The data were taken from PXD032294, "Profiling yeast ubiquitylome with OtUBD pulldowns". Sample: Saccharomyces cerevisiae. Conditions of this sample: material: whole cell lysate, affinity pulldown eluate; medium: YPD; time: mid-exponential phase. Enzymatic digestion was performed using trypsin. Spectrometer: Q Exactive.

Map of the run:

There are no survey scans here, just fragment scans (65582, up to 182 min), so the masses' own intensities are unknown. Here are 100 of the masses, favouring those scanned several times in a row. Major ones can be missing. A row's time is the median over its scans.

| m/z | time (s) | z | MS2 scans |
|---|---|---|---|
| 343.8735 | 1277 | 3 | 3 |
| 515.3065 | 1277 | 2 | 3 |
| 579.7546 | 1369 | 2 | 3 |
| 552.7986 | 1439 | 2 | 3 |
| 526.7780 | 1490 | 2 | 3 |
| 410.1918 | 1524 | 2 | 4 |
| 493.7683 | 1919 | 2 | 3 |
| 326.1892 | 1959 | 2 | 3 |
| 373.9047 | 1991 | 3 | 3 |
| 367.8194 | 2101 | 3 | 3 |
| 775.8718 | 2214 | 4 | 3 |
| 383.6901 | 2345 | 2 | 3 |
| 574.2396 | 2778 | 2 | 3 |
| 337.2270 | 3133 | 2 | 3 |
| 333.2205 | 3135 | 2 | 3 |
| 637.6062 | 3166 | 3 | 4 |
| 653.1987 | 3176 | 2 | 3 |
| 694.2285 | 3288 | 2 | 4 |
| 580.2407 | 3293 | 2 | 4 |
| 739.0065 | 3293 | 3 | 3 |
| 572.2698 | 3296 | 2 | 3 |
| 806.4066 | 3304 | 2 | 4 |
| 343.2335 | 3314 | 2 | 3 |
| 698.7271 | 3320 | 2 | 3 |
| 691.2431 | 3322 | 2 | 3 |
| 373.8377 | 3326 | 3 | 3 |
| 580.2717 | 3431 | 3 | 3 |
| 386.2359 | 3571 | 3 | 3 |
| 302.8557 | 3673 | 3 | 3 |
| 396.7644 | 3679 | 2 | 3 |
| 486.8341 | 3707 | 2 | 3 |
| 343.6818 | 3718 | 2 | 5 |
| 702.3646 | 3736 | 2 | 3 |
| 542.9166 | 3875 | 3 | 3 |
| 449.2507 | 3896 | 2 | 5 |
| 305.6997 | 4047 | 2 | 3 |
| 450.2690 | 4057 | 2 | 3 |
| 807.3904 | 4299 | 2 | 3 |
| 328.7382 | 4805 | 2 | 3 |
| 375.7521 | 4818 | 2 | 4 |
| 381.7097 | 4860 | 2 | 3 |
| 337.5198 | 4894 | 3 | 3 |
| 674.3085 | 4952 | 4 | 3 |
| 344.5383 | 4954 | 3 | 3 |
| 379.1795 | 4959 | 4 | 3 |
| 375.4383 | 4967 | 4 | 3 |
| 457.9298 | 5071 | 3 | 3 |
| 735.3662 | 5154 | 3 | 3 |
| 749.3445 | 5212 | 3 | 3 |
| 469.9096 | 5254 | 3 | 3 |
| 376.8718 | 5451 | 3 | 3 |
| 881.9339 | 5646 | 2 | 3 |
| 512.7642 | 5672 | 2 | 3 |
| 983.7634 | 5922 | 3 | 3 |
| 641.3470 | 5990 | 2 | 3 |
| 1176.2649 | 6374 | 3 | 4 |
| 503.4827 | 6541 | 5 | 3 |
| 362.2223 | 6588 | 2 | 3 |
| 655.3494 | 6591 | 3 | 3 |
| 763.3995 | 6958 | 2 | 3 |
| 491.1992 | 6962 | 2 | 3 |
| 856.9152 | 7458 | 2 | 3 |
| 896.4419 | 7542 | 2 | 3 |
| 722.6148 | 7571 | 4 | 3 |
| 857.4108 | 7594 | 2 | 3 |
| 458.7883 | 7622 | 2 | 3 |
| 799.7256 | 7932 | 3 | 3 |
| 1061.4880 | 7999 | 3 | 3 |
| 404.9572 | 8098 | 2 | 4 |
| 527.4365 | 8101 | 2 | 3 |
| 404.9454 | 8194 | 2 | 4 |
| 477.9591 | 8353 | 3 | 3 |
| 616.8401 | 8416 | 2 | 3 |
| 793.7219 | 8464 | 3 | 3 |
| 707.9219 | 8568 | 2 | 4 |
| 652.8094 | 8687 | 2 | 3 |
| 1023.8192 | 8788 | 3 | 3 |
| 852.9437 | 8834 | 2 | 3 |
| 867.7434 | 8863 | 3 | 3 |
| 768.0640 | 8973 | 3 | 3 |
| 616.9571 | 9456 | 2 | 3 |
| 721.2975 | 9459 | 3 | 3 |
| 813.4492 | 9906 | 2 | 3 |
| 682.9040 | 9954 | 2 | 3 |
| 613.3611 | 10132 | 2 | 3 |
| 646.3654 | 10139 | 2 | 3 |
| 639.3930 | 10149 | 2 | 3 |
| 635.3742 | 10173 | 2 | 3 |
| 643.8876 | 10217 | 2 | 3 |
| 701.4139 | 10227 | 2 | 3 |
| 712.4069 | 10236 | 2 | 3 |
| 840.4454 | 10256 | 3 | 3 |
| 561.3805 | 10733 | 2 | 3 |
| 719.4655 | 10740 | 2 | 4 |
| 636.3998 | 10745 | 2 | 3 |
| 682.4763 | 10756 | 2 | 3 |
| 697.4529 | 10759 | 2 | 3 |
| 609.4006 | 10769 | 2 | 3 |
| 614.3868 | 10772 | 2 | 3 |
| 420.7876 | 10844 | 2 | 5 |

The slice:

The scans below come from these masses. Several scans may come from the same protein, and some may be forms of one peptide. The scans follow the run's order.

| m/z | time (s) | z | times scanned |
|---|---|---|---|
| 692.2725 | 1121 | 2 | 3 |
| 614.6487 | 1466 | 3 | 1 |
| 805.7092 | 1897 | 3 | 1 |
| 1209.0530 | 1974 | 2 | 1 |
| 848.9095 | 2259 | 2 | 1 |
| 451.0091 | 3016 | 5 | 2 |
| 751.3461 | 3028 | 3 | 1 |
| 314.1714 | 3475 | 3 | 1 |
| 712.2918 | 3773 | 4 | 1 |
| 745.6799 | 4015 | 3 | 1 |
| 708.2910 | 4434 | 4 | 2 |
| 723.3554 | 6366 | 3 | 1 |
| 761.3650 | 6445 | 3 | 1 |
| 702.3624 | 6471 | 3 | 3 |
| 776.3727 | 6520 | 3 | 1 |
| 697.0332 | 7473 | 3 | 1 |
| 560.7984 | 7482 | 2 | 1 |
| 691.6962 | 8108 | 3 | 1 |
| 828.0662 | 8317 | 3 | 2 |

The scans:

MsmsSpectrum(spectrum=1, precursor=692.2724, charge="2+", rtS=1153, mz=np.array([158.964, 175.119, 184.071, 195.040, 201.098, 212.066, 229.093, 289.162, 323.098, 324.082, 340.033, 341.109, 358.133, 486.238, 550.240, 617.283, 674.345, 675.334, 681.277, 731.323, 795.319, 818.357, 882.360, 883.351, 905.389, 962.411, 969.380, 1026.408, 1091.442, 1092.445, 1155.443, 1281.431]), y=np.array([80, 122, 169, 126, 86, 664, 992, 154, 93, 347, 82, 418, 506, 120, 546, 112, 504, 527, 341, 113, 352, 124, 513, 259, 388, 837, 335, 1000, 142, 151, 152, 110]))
Sequences that fit:
1) NNEGSSNMNM(+15.99)NR | highly likely
Ions assigned: 175.119 (y1); 201.098 (a2); 212.066 (b2-17); 229.093 (b2); 289.162 (y2); 341.109 (b3-17); 358.133 (b3); 486.238 (y4-64); 550.240 (y4); 617.283 (y5-64); 681.277 (y5); 731.323 (y6-64); 795.319 (y6); 818.357 (y7-64); 882.360 (y7); 905.389 (y8-64); 962.411 (y9-64); 969.380 (y8); 1026.408 (y9); 1155.443 (y10)

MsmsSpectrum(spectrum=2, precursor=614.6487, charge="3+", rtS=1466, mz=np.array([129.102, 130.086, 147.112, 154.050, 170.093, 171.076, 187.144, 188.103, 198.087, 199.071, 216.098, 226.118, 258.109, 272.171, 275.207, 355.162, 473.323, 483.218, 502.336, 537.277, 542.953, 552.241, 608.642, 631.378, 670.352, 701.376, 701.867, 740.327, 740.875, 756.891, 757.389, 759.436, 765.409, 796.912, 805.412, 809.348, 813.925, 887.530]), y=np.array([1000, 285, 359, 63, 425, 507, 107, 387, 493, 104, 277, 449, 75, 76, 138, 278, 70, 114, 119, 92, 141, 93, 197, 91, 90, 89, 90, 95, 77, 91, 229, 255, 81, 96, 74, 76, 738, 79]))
Sequences that fit:
1) QSPQEQEQKQENLKK | almost certain
Ions assigned: 129.102 (y1-18); 130.086 (y1-17); 147.112 (y1); 188.103 (a2); 198.087 (b2-18); 199.071 (b2-17); 216.098 (b2); 226.118 (internal PQ); 258.109 (internal QE); 275.207 (y2); 355.162 (internal PQE); 483.218 (internal PQEQ); 502.336 (y4); 542.953 (y13^3); 552.241 (b5-18); 608.642 (p-18^3); 631.378 (y5); 701.376 (y11^2); 756.891 (y12-17^2); 759.436 (y6); 805.412 (y13-17^2); 809.348 (b7-18); 813.925 (y13^2); 887.530 (y7)

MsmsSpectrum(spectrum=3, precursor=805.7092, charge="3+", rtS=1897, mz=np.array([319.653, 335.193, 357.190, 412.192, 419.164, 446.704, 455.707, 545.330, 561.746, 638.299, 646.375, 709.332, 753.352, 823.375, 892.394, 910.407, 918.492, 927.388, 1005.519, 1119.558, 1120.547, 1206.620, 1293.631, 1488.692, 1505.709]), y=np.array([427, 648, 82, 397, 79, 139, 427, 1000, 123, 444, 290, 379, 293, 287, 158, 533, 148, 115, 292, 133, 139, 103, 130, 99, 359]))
Sequences that fit:
1) RAEGSHANSPDSSNSNGTTPISTK | almost certain
Ions assigned: 319.653 (b6^2); 335.193 (y3); 357.190 (b3); 412.192 (b8^2); 446.704 (b9-18^2); 455.707 (b9^2); 545.330 (y5); 561.746 (b11^2); 638.299 (b6); 646.375 (y6); 709.332 (b7); 753.352 (y15^2); 823.375 (b8); 892.394 (b9-18); 910.407 (b9); 918.492 (y9); 927.388 (b19-17^2); 1005.519 (y10); 1119.558 (y11); 1293.631 (y13); 1488.692 (y15-17); 1505.709 (y15)

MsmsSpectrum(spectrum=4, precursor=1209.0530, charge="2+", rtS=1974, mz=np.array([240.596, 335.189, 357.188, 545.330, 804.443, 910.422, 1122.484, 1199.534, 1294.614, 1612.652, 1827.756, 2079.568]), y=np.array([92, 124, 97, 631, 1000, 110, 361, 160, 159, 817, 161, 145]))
Sequences that fit:
1) RAEGSHANSPDSSNSN(+0.98)GTTPISTK with an M+1 precursor | highly likely
Ions assigned: 335.189 (y3); 357.188 (b3); 545.330 (y5); 804.443 (y8); 910.422 (b9); 1122.484 (b11); 1199.534 (p-18^2); 1294.614 (y13); 1612.652 (b16)

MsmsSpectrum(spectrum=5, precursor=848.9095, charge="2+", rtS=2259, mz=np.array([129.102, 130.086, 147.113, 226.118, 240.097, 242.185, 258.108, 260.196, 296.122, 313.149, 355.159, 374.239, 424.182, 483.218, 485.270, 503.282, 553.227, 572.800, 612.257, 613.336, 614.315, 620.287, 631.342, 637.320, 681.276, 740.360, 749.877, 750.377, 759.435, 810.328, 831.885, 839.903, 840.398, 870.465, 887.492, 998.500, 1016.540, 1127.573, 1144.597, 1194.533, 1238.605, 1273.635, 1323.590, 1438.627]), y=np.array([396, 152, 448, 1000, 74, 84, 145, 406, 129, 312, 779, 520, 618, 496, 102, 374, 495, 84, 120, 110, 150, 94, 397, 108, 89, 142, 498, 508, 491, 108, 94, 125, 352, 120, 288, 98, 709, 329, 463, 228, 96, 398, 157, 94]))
Sequences that fit:
1) (-17.03)-QSPQEQEQKQENLK | almost certain
Ions assigned: 129.102 (y1-18); 130.086 (y1-17); 147.113 (y1); 226.118 (internal PQ); 240.097 (internal QE-18); 242.185 (y2-18); 258.108 (internal QE); 260.196 (y2); 296.122 (b3); 313.149 (internal SPQ); 355.159 (internal PQE); 374.239 (y3); 424.182 (b4); 483.218 (internal PQEQ); 485.270 (y4-18); 503.282 (y4); 553.227 (b5); 572.800 (y9^2); 612.257 (internal PQEQE); 613.336 (y5-18); 614.315 (y5-17); 631.342 (y5); 637.320 (y10^2); 681.276 (b6); 749.877 (y12^2); 750.377 (y12^2 iso1); 759.435 (y6); 810.328 (b7); 839.903 (p-18^2); 840.398 (p-17^2); 870.465 (y7-17); 887.492 (y7); 1016.540 (y8); 1127.573 (y9-17); 1144.597 (y9); 1194.533 (b10); 1273.635 (y10); 1323.590 (b11)

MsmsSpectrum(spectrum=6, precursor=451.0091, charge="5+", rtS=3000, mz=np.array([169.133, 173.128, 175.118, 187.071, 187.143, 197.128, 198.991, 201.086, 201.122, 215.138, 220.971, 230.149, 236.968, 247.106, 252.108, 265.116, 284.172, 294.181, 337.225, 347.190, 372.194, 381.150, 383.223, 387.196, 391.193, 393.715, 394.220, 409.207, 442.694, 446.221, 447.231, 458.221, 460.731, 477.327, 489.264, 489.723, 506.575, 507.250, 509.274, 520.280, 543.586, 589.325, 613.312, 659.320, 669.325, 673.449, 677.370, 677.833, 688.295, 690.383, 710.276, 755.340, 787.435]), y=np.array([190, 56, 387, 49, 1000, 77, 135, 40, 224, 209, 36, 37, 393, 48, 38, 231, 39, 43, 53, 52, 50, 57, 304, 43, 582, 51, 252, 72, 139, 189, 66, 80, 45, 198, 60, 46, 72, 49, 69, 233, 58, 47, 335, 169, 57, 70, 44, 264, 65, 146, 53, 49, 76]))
Sequences that fit:
1) TIENM(+15.99)EYEGEHHASYLRR | highly likely
Ions assigned: 175.118 (y1); 187.071 (internal EG); 187.143 (a2); 197.128 (b2-18); 215.138 (b2); 347.190 (y8^3); 383.223 (y6^2); 409.207 (y10^3); 458.221 (b4); 506.575 (y12^3); 520.280 (y8^2); 613.312 (y10^2); 669.325 (y11-17^2); 677.370 (y5-17); 677.833 (y11^2)

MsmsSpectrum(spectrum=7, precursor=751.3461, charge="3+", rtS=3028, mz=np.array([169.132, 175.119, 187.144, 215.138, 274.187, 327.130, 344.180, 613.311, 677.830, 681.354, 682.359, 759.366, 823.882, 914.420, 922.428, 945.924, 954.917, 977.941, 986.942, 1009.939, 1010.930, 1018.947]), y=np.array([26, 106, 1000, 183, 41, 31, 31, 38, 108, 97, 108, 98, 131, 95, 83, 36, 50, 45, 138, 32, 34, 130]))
Sequences that fit:
1) TIENM(+15.99)EYEGEHHASYLRR with an M+1 precursor | highly likely
Ions assigned: 175.119 (y1); 187.144 (a2); 215.138 (b2); 344.180 (b3); 613.311 (y10^2); 677.830 (y11^2); 759.366 (y12^2); 823.882 (y13^2); 945.924 (y15-17^2); 986.942 (y16-64^2); 1009.939 (y16-18^2); 1018.947 (y16^2)

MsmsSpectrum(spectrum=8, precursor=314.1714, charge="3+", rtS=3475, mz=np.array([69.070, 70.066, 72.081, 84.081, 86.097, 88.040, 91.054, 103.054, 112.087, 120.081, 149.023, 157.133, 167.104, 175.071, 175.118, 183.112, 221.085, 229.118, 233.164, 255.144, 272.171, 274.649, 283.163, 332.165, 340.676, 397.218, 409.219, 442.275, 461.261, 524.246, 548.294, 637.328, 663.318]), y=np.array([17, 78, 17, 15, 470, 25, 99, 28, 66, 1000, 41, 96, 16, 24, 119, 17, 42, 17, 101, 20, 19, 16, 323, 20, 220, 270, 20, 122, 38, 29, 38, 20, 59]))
Sequences that fit:
1) FIDSFRR | almost certain
Ions assigned: 86.097 (imm. L/I); 88.040 (imm. D); 112.087 (imm. R-17); 120.081 (imm. F); 175.118 (y1); 229.118 (internal ID); 233.164 (a2); 274.649 (y4-17^2); 283.163 (y4^2); 332.165 (y5-17^2); 340.676 (y5^2); 397.218 (y6^2); 461.261 (y3-17); 548.294 (y4-17); 663.318 (y5-17)

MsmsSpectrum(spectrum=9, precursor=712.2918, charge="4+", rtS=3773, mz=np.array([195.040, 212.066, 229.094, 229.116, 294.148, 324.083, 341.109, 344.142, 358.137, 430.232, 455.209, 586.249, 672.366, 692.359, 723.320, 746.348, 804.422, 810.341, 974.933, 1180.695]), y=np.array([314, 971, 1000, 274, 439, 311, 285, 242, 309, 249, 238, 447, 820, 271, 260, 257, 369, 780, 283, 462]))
Sequences that fit:
1) NNEGSSNMNM(+15.99)NRNDLDDVSHYEM(+15.99)K | about even
2) NNEGSSNM(+15.99)NMNRNDLDDVSHYEM(+15.99)K | about even
Too few site-determining ions to place the modification firmly.
Ions assigned (first sequence): 212.066 (b2-17); 229.094 (b2); 229.116 (internal DL); 294.148 (y2); 341.109 (b3-17); 358.137 (b3); 455.209 (y7^2); 586.249 (y4); 723.320 (y5); 746.348 (y6-64); 810.341 (y6)

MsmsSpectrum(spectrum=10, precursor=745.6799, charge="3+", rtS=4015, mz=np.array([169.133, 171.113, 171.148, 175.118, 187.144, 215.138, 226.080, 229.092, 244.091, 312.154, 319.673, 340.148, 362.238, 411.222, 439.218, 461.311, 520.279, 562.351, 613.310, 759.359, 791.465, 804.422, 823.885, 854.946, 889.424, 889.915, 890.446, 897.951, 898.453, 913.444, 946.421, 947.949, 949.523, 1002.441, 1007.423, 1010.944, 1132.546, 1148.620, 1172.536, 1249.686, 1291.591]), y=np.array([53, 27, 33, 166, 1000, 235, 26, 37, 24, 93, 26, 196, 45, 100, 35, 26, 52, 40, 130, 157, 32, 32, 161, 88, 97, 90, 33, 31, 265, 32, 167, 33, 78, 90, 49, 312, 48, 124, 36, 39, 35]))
Against scan 6, the neutral mass is about 15.99 Da lighter. Shared peaks include scan 6's b2, y1, y8^2 and y10^2.
Sequences that fit:
1) TIENMEYEGEHHASYLRR | highly likely
Ions assigned: 175.118 (y1); 187.144 (a2); 215.138 (b2); 226.080 (internal EN-18); 244.091 (internal EN); 520.279 (y8^2); 613.310 (y10^2); 759.359 (y12^2); 823.885 (y13^2); 946.421 (y15^2); 1002.441 (y16-17^2); 1010.944 (y16^2)

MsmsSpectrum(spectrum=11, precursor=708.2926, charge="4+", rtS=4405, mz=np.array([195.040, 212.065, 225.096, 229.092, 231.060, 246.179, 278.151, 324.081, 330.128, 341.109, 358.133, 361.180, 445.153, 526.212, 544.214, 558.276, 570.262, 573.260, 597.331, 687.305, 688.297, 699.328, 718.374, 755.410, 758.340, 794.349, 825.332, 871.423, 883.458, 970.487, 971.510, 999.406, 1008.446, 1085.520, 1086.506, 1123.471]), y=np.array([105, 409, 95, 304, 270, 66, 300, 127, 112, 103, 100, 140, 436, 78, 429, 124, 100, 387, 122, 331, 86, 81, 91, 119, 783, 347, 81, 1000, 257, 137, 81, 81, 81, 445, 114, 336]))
Sequences that fit:
1) NNEGSSNMNM(+15.99)NRNDLDDVSHYEMK | about even
2) NNEGSSNM(+15.99)NMNRNDLDDVSHYEMK | about even
Too few site-determining ions to place the modification firmly.
Ions assigned (first sequence): 212.065 (b2-17); 229.092 (b2); 278.151 (y2); 330.128 (internal DDV); 341.109 (b3-17); 358.133 (b3); 570.262 (y4); 794.349 (y6); 1008.446 (y8); 1123.471 (y9)

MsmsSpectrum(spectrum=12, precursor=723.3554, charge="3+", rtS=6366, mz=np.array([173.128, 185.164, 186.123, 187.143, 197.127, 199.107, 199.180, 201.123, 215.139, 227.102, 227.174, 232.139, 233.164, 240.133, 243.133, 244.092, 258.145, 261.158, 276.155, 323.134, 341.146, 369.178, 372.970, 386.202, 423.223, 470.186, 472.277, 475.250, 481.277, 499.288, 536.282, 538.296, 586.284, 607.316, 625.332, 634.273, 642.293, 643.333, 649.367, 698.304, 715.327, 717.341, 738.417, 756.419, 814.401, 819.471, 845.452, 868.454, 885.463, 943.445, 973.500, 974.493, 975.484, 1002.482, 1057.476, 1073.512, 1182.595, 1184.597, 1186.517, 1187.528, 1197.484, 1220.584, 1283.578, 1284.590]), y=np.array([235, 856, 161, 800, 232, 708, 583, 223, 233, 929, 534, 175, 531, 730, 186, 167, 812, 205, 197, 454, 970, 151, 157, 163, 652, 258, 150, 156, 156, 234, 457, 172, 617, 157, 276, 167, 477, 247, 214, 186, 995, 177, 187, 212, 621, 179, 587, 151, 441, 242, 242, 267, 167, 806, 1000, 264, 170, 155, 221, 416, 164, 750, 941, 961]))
Sequences that fit:
1) EKQIGSIEPENEVEYFEK | highly likely
Ions assigned: 173.128 (internal SI-28); 199.107 (internal EP-28); 201.123 (internal SI); 215.139 (internal IE-28); 227.102 (internal EP); 240.133 (b2-18); 243.133 (internal IE); 244.092 (internal EN); 258.145 (b2); 276.155 (y2); 323.134 (internal PEN-18); 341.146 (internal PEN); 369.178 (b3-17); 386.202 (b3); 423.223 (y3); 470.186 (internal EPEN); 481.277 (b4-18); 499.288 (b4); 538.296 (b5-18); 586.284 (y4); 625.332 (b6-18); 642.293 (y10^2); 643.333 (b6); 698.304 (y5-17); 715.327 (y5); 717.341 (p-18^3); 738.417 (b7-18); 756.419 (b7); 814.401 (y6); 868.454 (b8-17); 885.463 (b8); 943.445 (y7); 1057.476 (y8); 1186.517 (y9); 1283.578 (y10); 1284.590 (y10 iso1)

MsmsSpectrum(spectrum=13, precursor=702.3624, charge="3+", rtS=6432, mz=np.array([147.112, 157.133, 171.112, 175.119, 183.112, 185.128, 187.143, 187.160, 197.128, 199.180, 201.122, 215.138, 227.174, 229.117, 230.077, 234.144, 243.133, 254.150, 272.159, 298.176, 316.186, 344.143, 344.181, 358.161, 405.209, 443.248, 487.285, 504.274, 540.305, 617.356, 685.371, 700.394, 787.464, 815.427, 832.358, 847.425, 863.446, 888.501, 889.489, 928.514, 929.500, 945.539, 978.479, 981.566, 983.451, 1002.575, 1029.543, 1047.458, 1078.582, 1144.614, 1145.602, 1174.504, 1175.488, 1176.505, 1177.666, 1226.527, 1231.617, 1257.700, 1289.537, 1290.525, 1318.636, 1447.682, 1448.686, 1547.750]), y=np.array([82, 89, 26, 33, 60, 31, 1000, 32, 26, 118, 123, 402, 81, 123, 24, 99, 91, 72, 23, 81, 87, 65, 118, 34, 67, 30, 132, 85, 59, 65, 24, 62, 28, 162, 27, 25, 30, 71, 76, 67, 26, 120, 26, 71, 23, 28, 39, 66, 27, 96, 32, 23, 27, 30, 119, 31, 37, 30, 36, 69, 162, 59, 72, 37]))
Sequences that fit:
1) HTVM(+15.99)M(+15.99)SLGTGIGTGLLVGNSK | almost certain
Ions assigned: 147.112 (y1); 234.144 (y2); 405.209 (y4); 504.274 (y5); 617.356 (y6); 787.464 (y8); 832.358 (b7); 888.501 (y9); 928.514 (y10-17); 945.539 (y10); 983.451 (b10-64); 1047.458 (b10); 1318.636 (b13)

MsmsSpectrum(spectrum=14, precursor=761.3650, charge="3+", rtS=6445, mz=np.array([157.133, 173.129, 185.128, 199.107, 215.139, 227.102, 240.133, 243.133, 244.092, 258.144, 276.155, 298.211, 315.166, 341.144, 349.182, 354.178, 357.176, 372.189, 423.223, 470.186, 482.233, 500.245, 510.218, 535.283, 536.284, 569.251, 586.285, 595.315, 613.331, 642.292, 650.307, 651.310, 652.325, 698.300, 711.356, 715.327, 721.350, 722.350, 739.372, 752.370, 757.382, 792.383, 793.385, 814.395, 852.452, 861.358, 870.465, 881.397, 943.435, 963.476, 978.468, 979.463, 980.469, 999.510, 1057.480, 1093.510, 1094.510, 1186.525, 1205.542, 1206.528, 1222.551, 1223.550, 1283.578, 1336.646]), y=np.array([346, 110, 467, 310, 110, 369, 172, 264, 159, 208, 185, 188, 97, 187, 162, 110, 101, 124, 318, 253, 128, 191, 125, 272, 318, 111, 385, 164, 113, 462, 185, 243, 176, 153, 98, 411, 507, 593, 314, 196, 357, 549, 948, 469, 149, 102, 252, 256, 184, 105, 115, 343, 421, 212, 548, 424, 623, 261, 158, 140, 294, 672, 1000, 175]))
Compared with scan 12, this peptide measures about 114.03 Da heavier. Shared peaks include scan 12's y4, y5, y6, y7, y8, y9, y10 and y10^2. Moved by the same mass: that scan's b4 to 613.331, b7 to 870.465, b8 to 999.510.
Sequences that fit:
1) EK(+114.04)QIGSIEPENEVEYFEK | highly likely
Ions assigned: 258.144 (y2-18); 276.155 (y2); 341.144 (internal PEN); 354.178 (b2-18); 372.189 (b2); 423.223 (y3); 470.186 (internal EPEN); 482.233 (b3-18); 500.245 (b3); 569.251 (internal PENEV); 586.285 (y4); 595.315 (b4-18); 613.331 (b4); 642.292 (y10^2); 698.300 (y5-17); 715.327 (y5); 739.372 (b6-18); 757.382 (b6); 814.395 (y6); 852.452 (b7-18); 870.465 (b7); 943.435 (y7); 999.510 (b8); 1057.480 (y8); 1186.525 (y9); 1283.578 (y10)

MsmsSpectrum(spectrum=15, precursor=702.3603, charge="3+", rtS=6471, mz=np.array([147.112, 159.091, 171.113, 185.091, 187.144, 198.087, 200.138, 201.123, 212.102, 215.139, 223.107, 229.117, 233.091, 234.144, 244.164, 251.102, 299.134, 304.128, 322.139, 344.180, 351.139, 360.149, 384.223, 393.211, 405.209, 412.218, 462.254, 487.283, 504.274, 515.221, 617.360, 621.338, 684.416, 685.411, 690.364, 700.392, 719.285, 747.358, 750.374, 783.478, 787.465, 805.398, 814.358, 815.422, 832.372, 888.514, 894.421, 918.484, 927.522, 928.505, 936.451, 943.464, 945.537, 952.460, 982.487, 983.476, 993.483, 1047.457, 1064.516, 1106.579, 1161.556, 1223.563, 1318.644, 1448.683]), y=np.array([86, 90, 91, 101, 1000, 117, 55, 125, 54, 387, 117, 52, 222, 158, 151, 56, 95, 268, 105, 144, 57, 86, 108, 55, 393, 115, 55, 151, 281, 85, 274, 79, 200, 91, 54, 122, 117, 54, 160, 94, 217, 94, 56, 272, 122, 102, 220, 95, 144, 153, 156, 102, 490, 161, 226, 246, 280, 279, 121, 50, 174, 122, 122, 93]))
The same precursor as scan 13. Recurring here: that scan's y1, y2, y4, y5, y6, y8, y9 and y10.
Sequences that fit:
1) HTVM(+15.99)M(+15.99)SLGTGIGTGLLVGNSK | almost certain
Ions assigned: 147.112 (y1); 234.144 (y2); 351.139 (b6-18^2); 360.149 (b6^2); 384.223 (internal LVGN); 405.209 (y4); 504.274 (y5); 515.221 (b10-18^2); 617.360 (y6); 719.285 (b6); 787.465 (y8); 814.358 (b7-18); 832.372 (b7); 888.514 (y9); 927.522 (y10-18); 928.505 (y10-17); 945.537 (y10); 1047.457 (b10)

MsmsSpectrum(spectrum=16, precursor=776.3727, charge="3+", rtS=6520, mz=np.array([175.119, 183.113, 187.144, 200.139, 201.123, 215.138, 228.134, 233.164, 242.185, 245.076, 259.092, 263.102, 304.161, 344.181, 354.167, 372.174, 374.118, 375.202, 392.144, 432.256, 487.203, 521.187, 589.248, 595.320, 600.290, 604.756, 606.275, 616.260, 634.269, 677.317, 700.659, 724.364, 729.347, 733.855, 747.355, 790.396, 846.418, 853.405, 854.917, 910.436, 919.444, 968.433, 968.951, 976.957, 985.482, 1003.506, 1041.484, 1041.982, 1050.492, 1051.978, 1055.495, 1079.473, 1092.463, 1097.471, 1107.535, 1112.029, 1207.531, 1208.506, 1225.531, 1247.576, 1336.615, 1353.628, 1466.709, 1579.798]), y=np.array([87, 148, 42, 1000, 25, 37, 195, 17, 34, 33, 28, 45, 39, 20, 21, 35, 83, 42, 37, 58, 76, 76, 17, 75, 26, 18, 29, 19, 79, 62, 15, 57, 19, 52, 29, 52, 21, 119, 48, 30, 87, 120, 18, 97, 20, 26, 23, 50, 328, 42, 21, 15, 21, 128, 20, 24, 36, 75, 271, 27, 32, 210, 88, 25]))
Sequences that fit:
1) NIFDEELLKQEDEEYKER | almost certain
Ions assigned: 175.119 (y1); 200.139 (a2); 228.134 (b2); 242.185 (internal LK); 245.076 (internal DE); 259.092 (internal EE); 263.102 (internal FD); 304.161 (y2); 354.167 (y5-17^2); 372.174 (internal EEL); 374.118 (internal DEE); 375.202 (b3); 392.144 (internal FDE); 432.256 (y3); 487.203 (internal DEEL); 521.187 (internal FDEE); 595.320 (y4); 604.756 (y9-17^2); 677.317 (y10^2); 700.659 (y16^3); 724.364 (y5); 729.347 (b12-17^2); 733.855 (y11^2); 790.396 (y12^2); 853.405 (y6); 854.917 (y13^2); 910.436 (y14-18^2); 919.444 (y14^2); 968.433 (y7); 976.957 (y15^2); 1041.484 (y16-18^2); 1041.982 (y16-17^2); 1050.492 (y16^2); 1079.473 (y8-18); 1097.471 (y8); 1207.531 (y9-18); 1208.506 (y9-17); 1225.531 (y9); 1353.628 (y10); 1466.709 (y11); 1579.798 (y12)

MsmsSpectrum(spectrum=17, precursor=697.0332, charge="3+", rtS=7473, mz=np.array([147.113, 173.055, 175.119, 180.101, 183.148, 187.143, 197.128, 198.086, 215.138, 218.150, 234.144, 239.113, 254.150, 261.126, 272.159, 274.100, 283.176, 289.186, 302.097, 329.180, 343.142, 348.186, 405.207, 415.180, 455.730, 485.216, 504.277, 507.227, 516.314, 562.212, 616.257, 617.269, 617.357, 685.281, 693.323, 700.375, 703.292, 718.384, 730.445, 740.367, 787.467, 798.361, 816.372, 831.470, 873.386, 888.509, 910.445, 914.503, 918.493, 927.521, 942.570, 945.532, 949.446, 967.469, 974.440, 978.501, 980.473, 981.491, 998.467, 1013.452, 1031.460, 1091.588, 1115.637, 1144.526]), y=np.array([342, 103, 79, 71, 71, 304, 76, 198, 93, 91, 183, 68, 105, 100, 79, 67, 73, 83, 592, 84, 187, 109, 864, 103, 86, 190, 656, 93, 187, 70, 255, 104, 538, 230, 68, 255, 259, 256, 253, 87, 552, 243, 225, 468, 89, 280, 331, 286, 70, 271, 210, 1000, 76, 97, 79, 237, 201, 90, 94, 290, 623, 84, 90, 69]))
Relative to scan 15, the neutral mass is about 15.98 Da lighter. The peaks in common include that scan's y1, y2, y4, y5, y6, y8, y9 and y10. Shifted by that mass: scan 15's b6 to 703.292, b10 to 1031.460.
Sequences that fit:
1) HTVM(+15.99)MSLGTGIGTGLLVGNSK | highly likely
Ions assigned: 147.113 (y1); 234.144 (y2); 239.113 (b2); 254.150 (internal LGT-18); 272.159 (internal LGT); 329.180 (internal LGTG); 343.142 (b6-18^2); 348.186 (y3); 405.207 (y4); 485.216 (b4); 504.277 (y5); 507.227 (b10-18^2); 616.257 (b5); 617.357 (y6); 685.281 (b6-18); 703.292 (b6); 730.445 (y7); 787.467 (y8); 798.361 (b7-18); 816.372 (b7); 873.386 (b8); 888.509 (y9); 910.445 (b9-64); 927.521 (y10-18); 945.532 (y10); 967.469 (b10-64); 974.440 (b9); 1013.452 (b10-18); 1031.460 (b10); 1115.637 (y12)

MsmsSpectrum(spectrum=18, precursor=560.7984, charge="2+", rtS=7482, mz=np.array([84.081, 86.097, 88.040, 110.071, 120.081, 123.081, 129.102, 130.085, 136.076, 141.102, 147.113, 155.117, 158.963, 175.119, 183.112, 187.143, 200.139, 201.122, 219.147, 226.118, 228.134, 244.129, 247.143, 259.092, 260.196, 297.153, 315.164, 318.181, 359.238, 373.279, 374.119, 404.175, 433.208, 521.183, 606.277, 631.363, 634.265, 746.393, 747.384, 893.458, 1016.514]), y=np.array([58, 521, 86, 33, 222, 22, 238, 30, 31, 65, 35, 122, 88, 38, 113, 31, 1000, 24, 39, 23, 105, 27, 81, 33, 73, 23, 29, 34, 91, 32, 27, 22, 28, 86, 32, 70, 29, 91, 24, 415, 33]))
Against scan 16, this peptide measures about 1206.51 Da lighter. Recurring here: scan 16's b2. Moved by the same mass: that scan's y10 to 147.113 (y1 here), y11 to 260.196 (y2 here), y12 to 373.279 (y3 here).
Sequences that fit:
1) NIFDEELLK | almost certain
Ions assigned: 84.081 (imm. K-17); 86.097 (imm. L/I); 88.040 (imm. D); 120.081 (imm. F); 129.102 (y1-18); 130.085 (y1-17); 147.113 (y1); 200.139 (a2); 228.134 (b2); 259.092 (internal EE); 260.196 (y2); 373.279 (y3); 374.119 (internal DEE); 521.183 (internal FDEE); 631.363 (y5); 746.393 (y6); 893.458 (y7)

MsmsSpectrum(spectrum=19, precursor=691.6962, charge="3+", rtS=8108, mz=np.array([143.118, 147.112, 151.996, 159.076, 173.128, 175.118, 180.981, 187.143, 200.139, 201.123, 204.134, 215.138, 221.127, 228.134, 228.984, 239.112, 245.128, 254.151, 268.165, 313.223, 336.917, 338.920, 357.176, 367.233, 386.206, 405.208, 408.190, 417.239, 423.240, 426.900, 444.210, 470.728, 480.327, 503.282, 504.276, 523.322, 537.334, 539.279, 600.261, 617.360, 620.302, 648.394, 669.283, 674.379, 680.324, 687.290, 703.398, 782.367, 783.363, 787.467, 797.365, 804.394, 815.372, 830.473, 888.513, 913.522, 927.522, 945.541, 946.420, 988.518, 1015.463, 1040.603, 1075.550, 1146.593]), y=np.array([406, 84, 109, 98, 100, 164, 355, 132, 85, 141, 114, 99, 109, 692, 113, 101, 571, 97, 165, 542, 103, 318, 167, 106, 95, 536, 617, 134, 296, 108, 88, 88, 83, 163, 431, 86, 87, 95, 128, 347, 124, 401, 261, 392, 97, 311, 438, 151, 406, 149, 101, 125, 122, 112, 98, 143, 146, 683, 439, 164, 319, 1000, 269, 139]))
Compared with scan 17, the neutral mass is about 16.01 Da lighter. Recurring here: scan 17's b2, y1, y4, y5, y6, y8, y9 and y10. Moved by the same mass: that scan's b5 to 600.261, b6 to 687.290, b10 to 1015.463.
Sequences that fit:
1) HTVMMSLGTGIGTGLLVGNSK | almost certain
Ions assigned: 147.112 (y1); 228.134 (internal GIG); 239.112 (b2); 405.208 (y4); 504.276 (y5); 600.261 (b5); 617.360 (y6); 669.283 (b6-18); 687.290 (b6); 782.367 (b7-18); 787.467 (y8); 888.513 (y9); 927.522 (y10-18); 945.541 (y10); 1015.463 (b10); 1040.603 (y11-18)

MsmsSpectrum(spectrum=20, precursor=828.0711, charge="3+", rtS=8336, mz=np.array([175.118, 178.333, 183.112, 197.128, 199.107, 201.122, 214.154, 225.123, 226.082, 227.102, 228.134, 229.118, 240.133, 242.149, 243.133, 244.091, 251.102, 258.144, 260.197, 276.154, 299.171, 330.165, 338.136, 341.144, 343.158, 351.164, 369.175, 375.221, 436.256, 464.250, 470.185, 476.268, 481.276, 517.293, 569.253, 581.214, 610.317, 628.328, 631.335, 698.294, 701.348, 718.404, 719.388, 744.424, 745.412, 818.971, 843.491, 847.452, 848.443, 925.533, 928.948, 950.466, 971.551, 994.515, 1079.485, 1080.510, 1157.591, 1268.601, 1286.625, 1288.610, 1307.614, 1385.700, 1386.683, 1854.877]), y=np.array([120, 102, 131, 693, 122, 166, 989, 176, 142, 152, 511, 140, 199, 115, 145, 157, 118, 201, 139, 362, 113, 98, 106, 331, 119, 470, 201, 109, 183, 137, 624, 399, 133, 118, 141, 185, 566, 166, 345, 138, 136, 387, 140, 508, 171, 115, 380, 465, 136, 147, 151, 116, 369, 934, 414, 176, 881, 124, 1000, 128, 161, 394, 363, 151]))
Sequences that fit:
1) QIGSIEPENEVEYFEK(+114.04)TVEK | highly likely
Ions assigned: 183.112 (internal SI-18); 199.107 (internal EP-28); 201.122 (internal SI); 214.154 (a2); 225.123 (b2-17); 226.082 (internal EN-18); 227.102 (internal EP); 229.118 (internal EV); 242.149 (b2); 243.133 (internal IE); 244.091 (internal EN); 258.144 (y2-18); 276.154 (y2); 299.171 (b3); 330.165 (internal SIE); 341.144 (internal PEN); 343.158 (internal NEV); 369.175 (b4-17); 375.221 (y3); 470.185 (internal EPEN); 476.268 (y4); 481.276 (b5-18); 569.253 (internal PENEV); 610.317 (b6-18); 628.328 (b6); 698.294 (internal PENEVE); 718.404 (y5); 847.452 (y6); 950.466 (b9-18); 994.515 (y7); 1079.485 (b10-18); 1157.591 (y8); 1268.601 (y9-18); 1286.625 (y9); 1307.614 (b12-18); 1385.700 (y10); 1854.877 (y14)

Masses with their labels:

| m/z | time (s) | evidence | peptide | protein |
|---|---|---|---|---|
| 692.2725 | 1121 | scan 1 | NNEGSSNMNM(+15.99)NR | GNP1 |
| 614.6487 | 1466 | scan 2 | QSPQEQEQKQENLKK | GNP1 |
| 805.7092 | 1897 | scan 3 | RAEGSHANSPDSSNSNGTTPISTK | GNP1 |
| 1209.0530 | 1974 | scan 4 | RAEGSHANSPDSSNSN(+0.98)GTTPISTK with an M+1 precursor | GNP1 |
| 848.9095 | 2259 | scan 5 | (-17.03)-QSPQEQEQKQENLK | GNP1 |
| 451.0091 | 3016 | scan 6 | TIENM(+15.99)EYEGEHHASYLRR | GNP1 |
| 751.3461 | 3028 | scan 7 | TIENM(+15.99)EYEGEHHASYLRR with an M+1 precursor | GNP1 |
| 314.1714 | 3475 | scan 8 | FIDSFRR | GNP1 |
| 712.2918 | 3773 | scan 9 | NNEGSSNMNM(+15.99)NRNDLDDVSHYEM(+15.99)K (site uncertain) | GNP1 |
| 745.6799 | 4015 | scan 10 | TIENMEYEGEHHASYLRR | GNP1 |
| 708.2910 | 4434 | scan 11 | NNEGSSNMNM(+15.99)NRNDLDDVSHYEMK (site uncertain) | GNP1 |
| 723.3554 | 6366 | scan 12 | EKQIGSIEPENEVEYFEK | GNP1 |
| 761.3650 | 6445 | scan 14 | EK(+114.04)QIGSIEPENEVEYFEK | GNP1 |
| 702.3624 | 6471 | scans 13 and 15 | HTVM(+15.99)M(+15.99)SLGTGIGTGLLVGNSK | GNP1 |
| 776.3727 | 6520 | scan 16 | NIFDEELLKQEDEEYKER | GNP1 |
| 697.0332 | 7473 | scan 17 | HTVM(+15.99)MSLGTGIGTGLLVGNSK | GNP1 |
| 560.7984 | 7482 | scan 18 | NIFDEELLK | GNP1 |
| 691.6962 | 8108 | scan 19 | HTVMMSLGTGIGTGLLVGNSK | GNP1 |
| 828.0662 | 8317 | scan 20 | QIGSIEPENEVEYFEK(+114.04)TVEK | GNP1 |

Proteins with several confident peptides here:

- Scans 1, 2, 3, 4, 5, 6, 7, 8, 9, 10, 11, 12, 13, 14, 15, 16, 17, 18, 19 and 20: 12 peptides of High-affinity glutamine permease (GNP1, P48813). These scans cover residues 11-34, 40-109, 133-147, 153-173 and 631-648 of its 663 residues.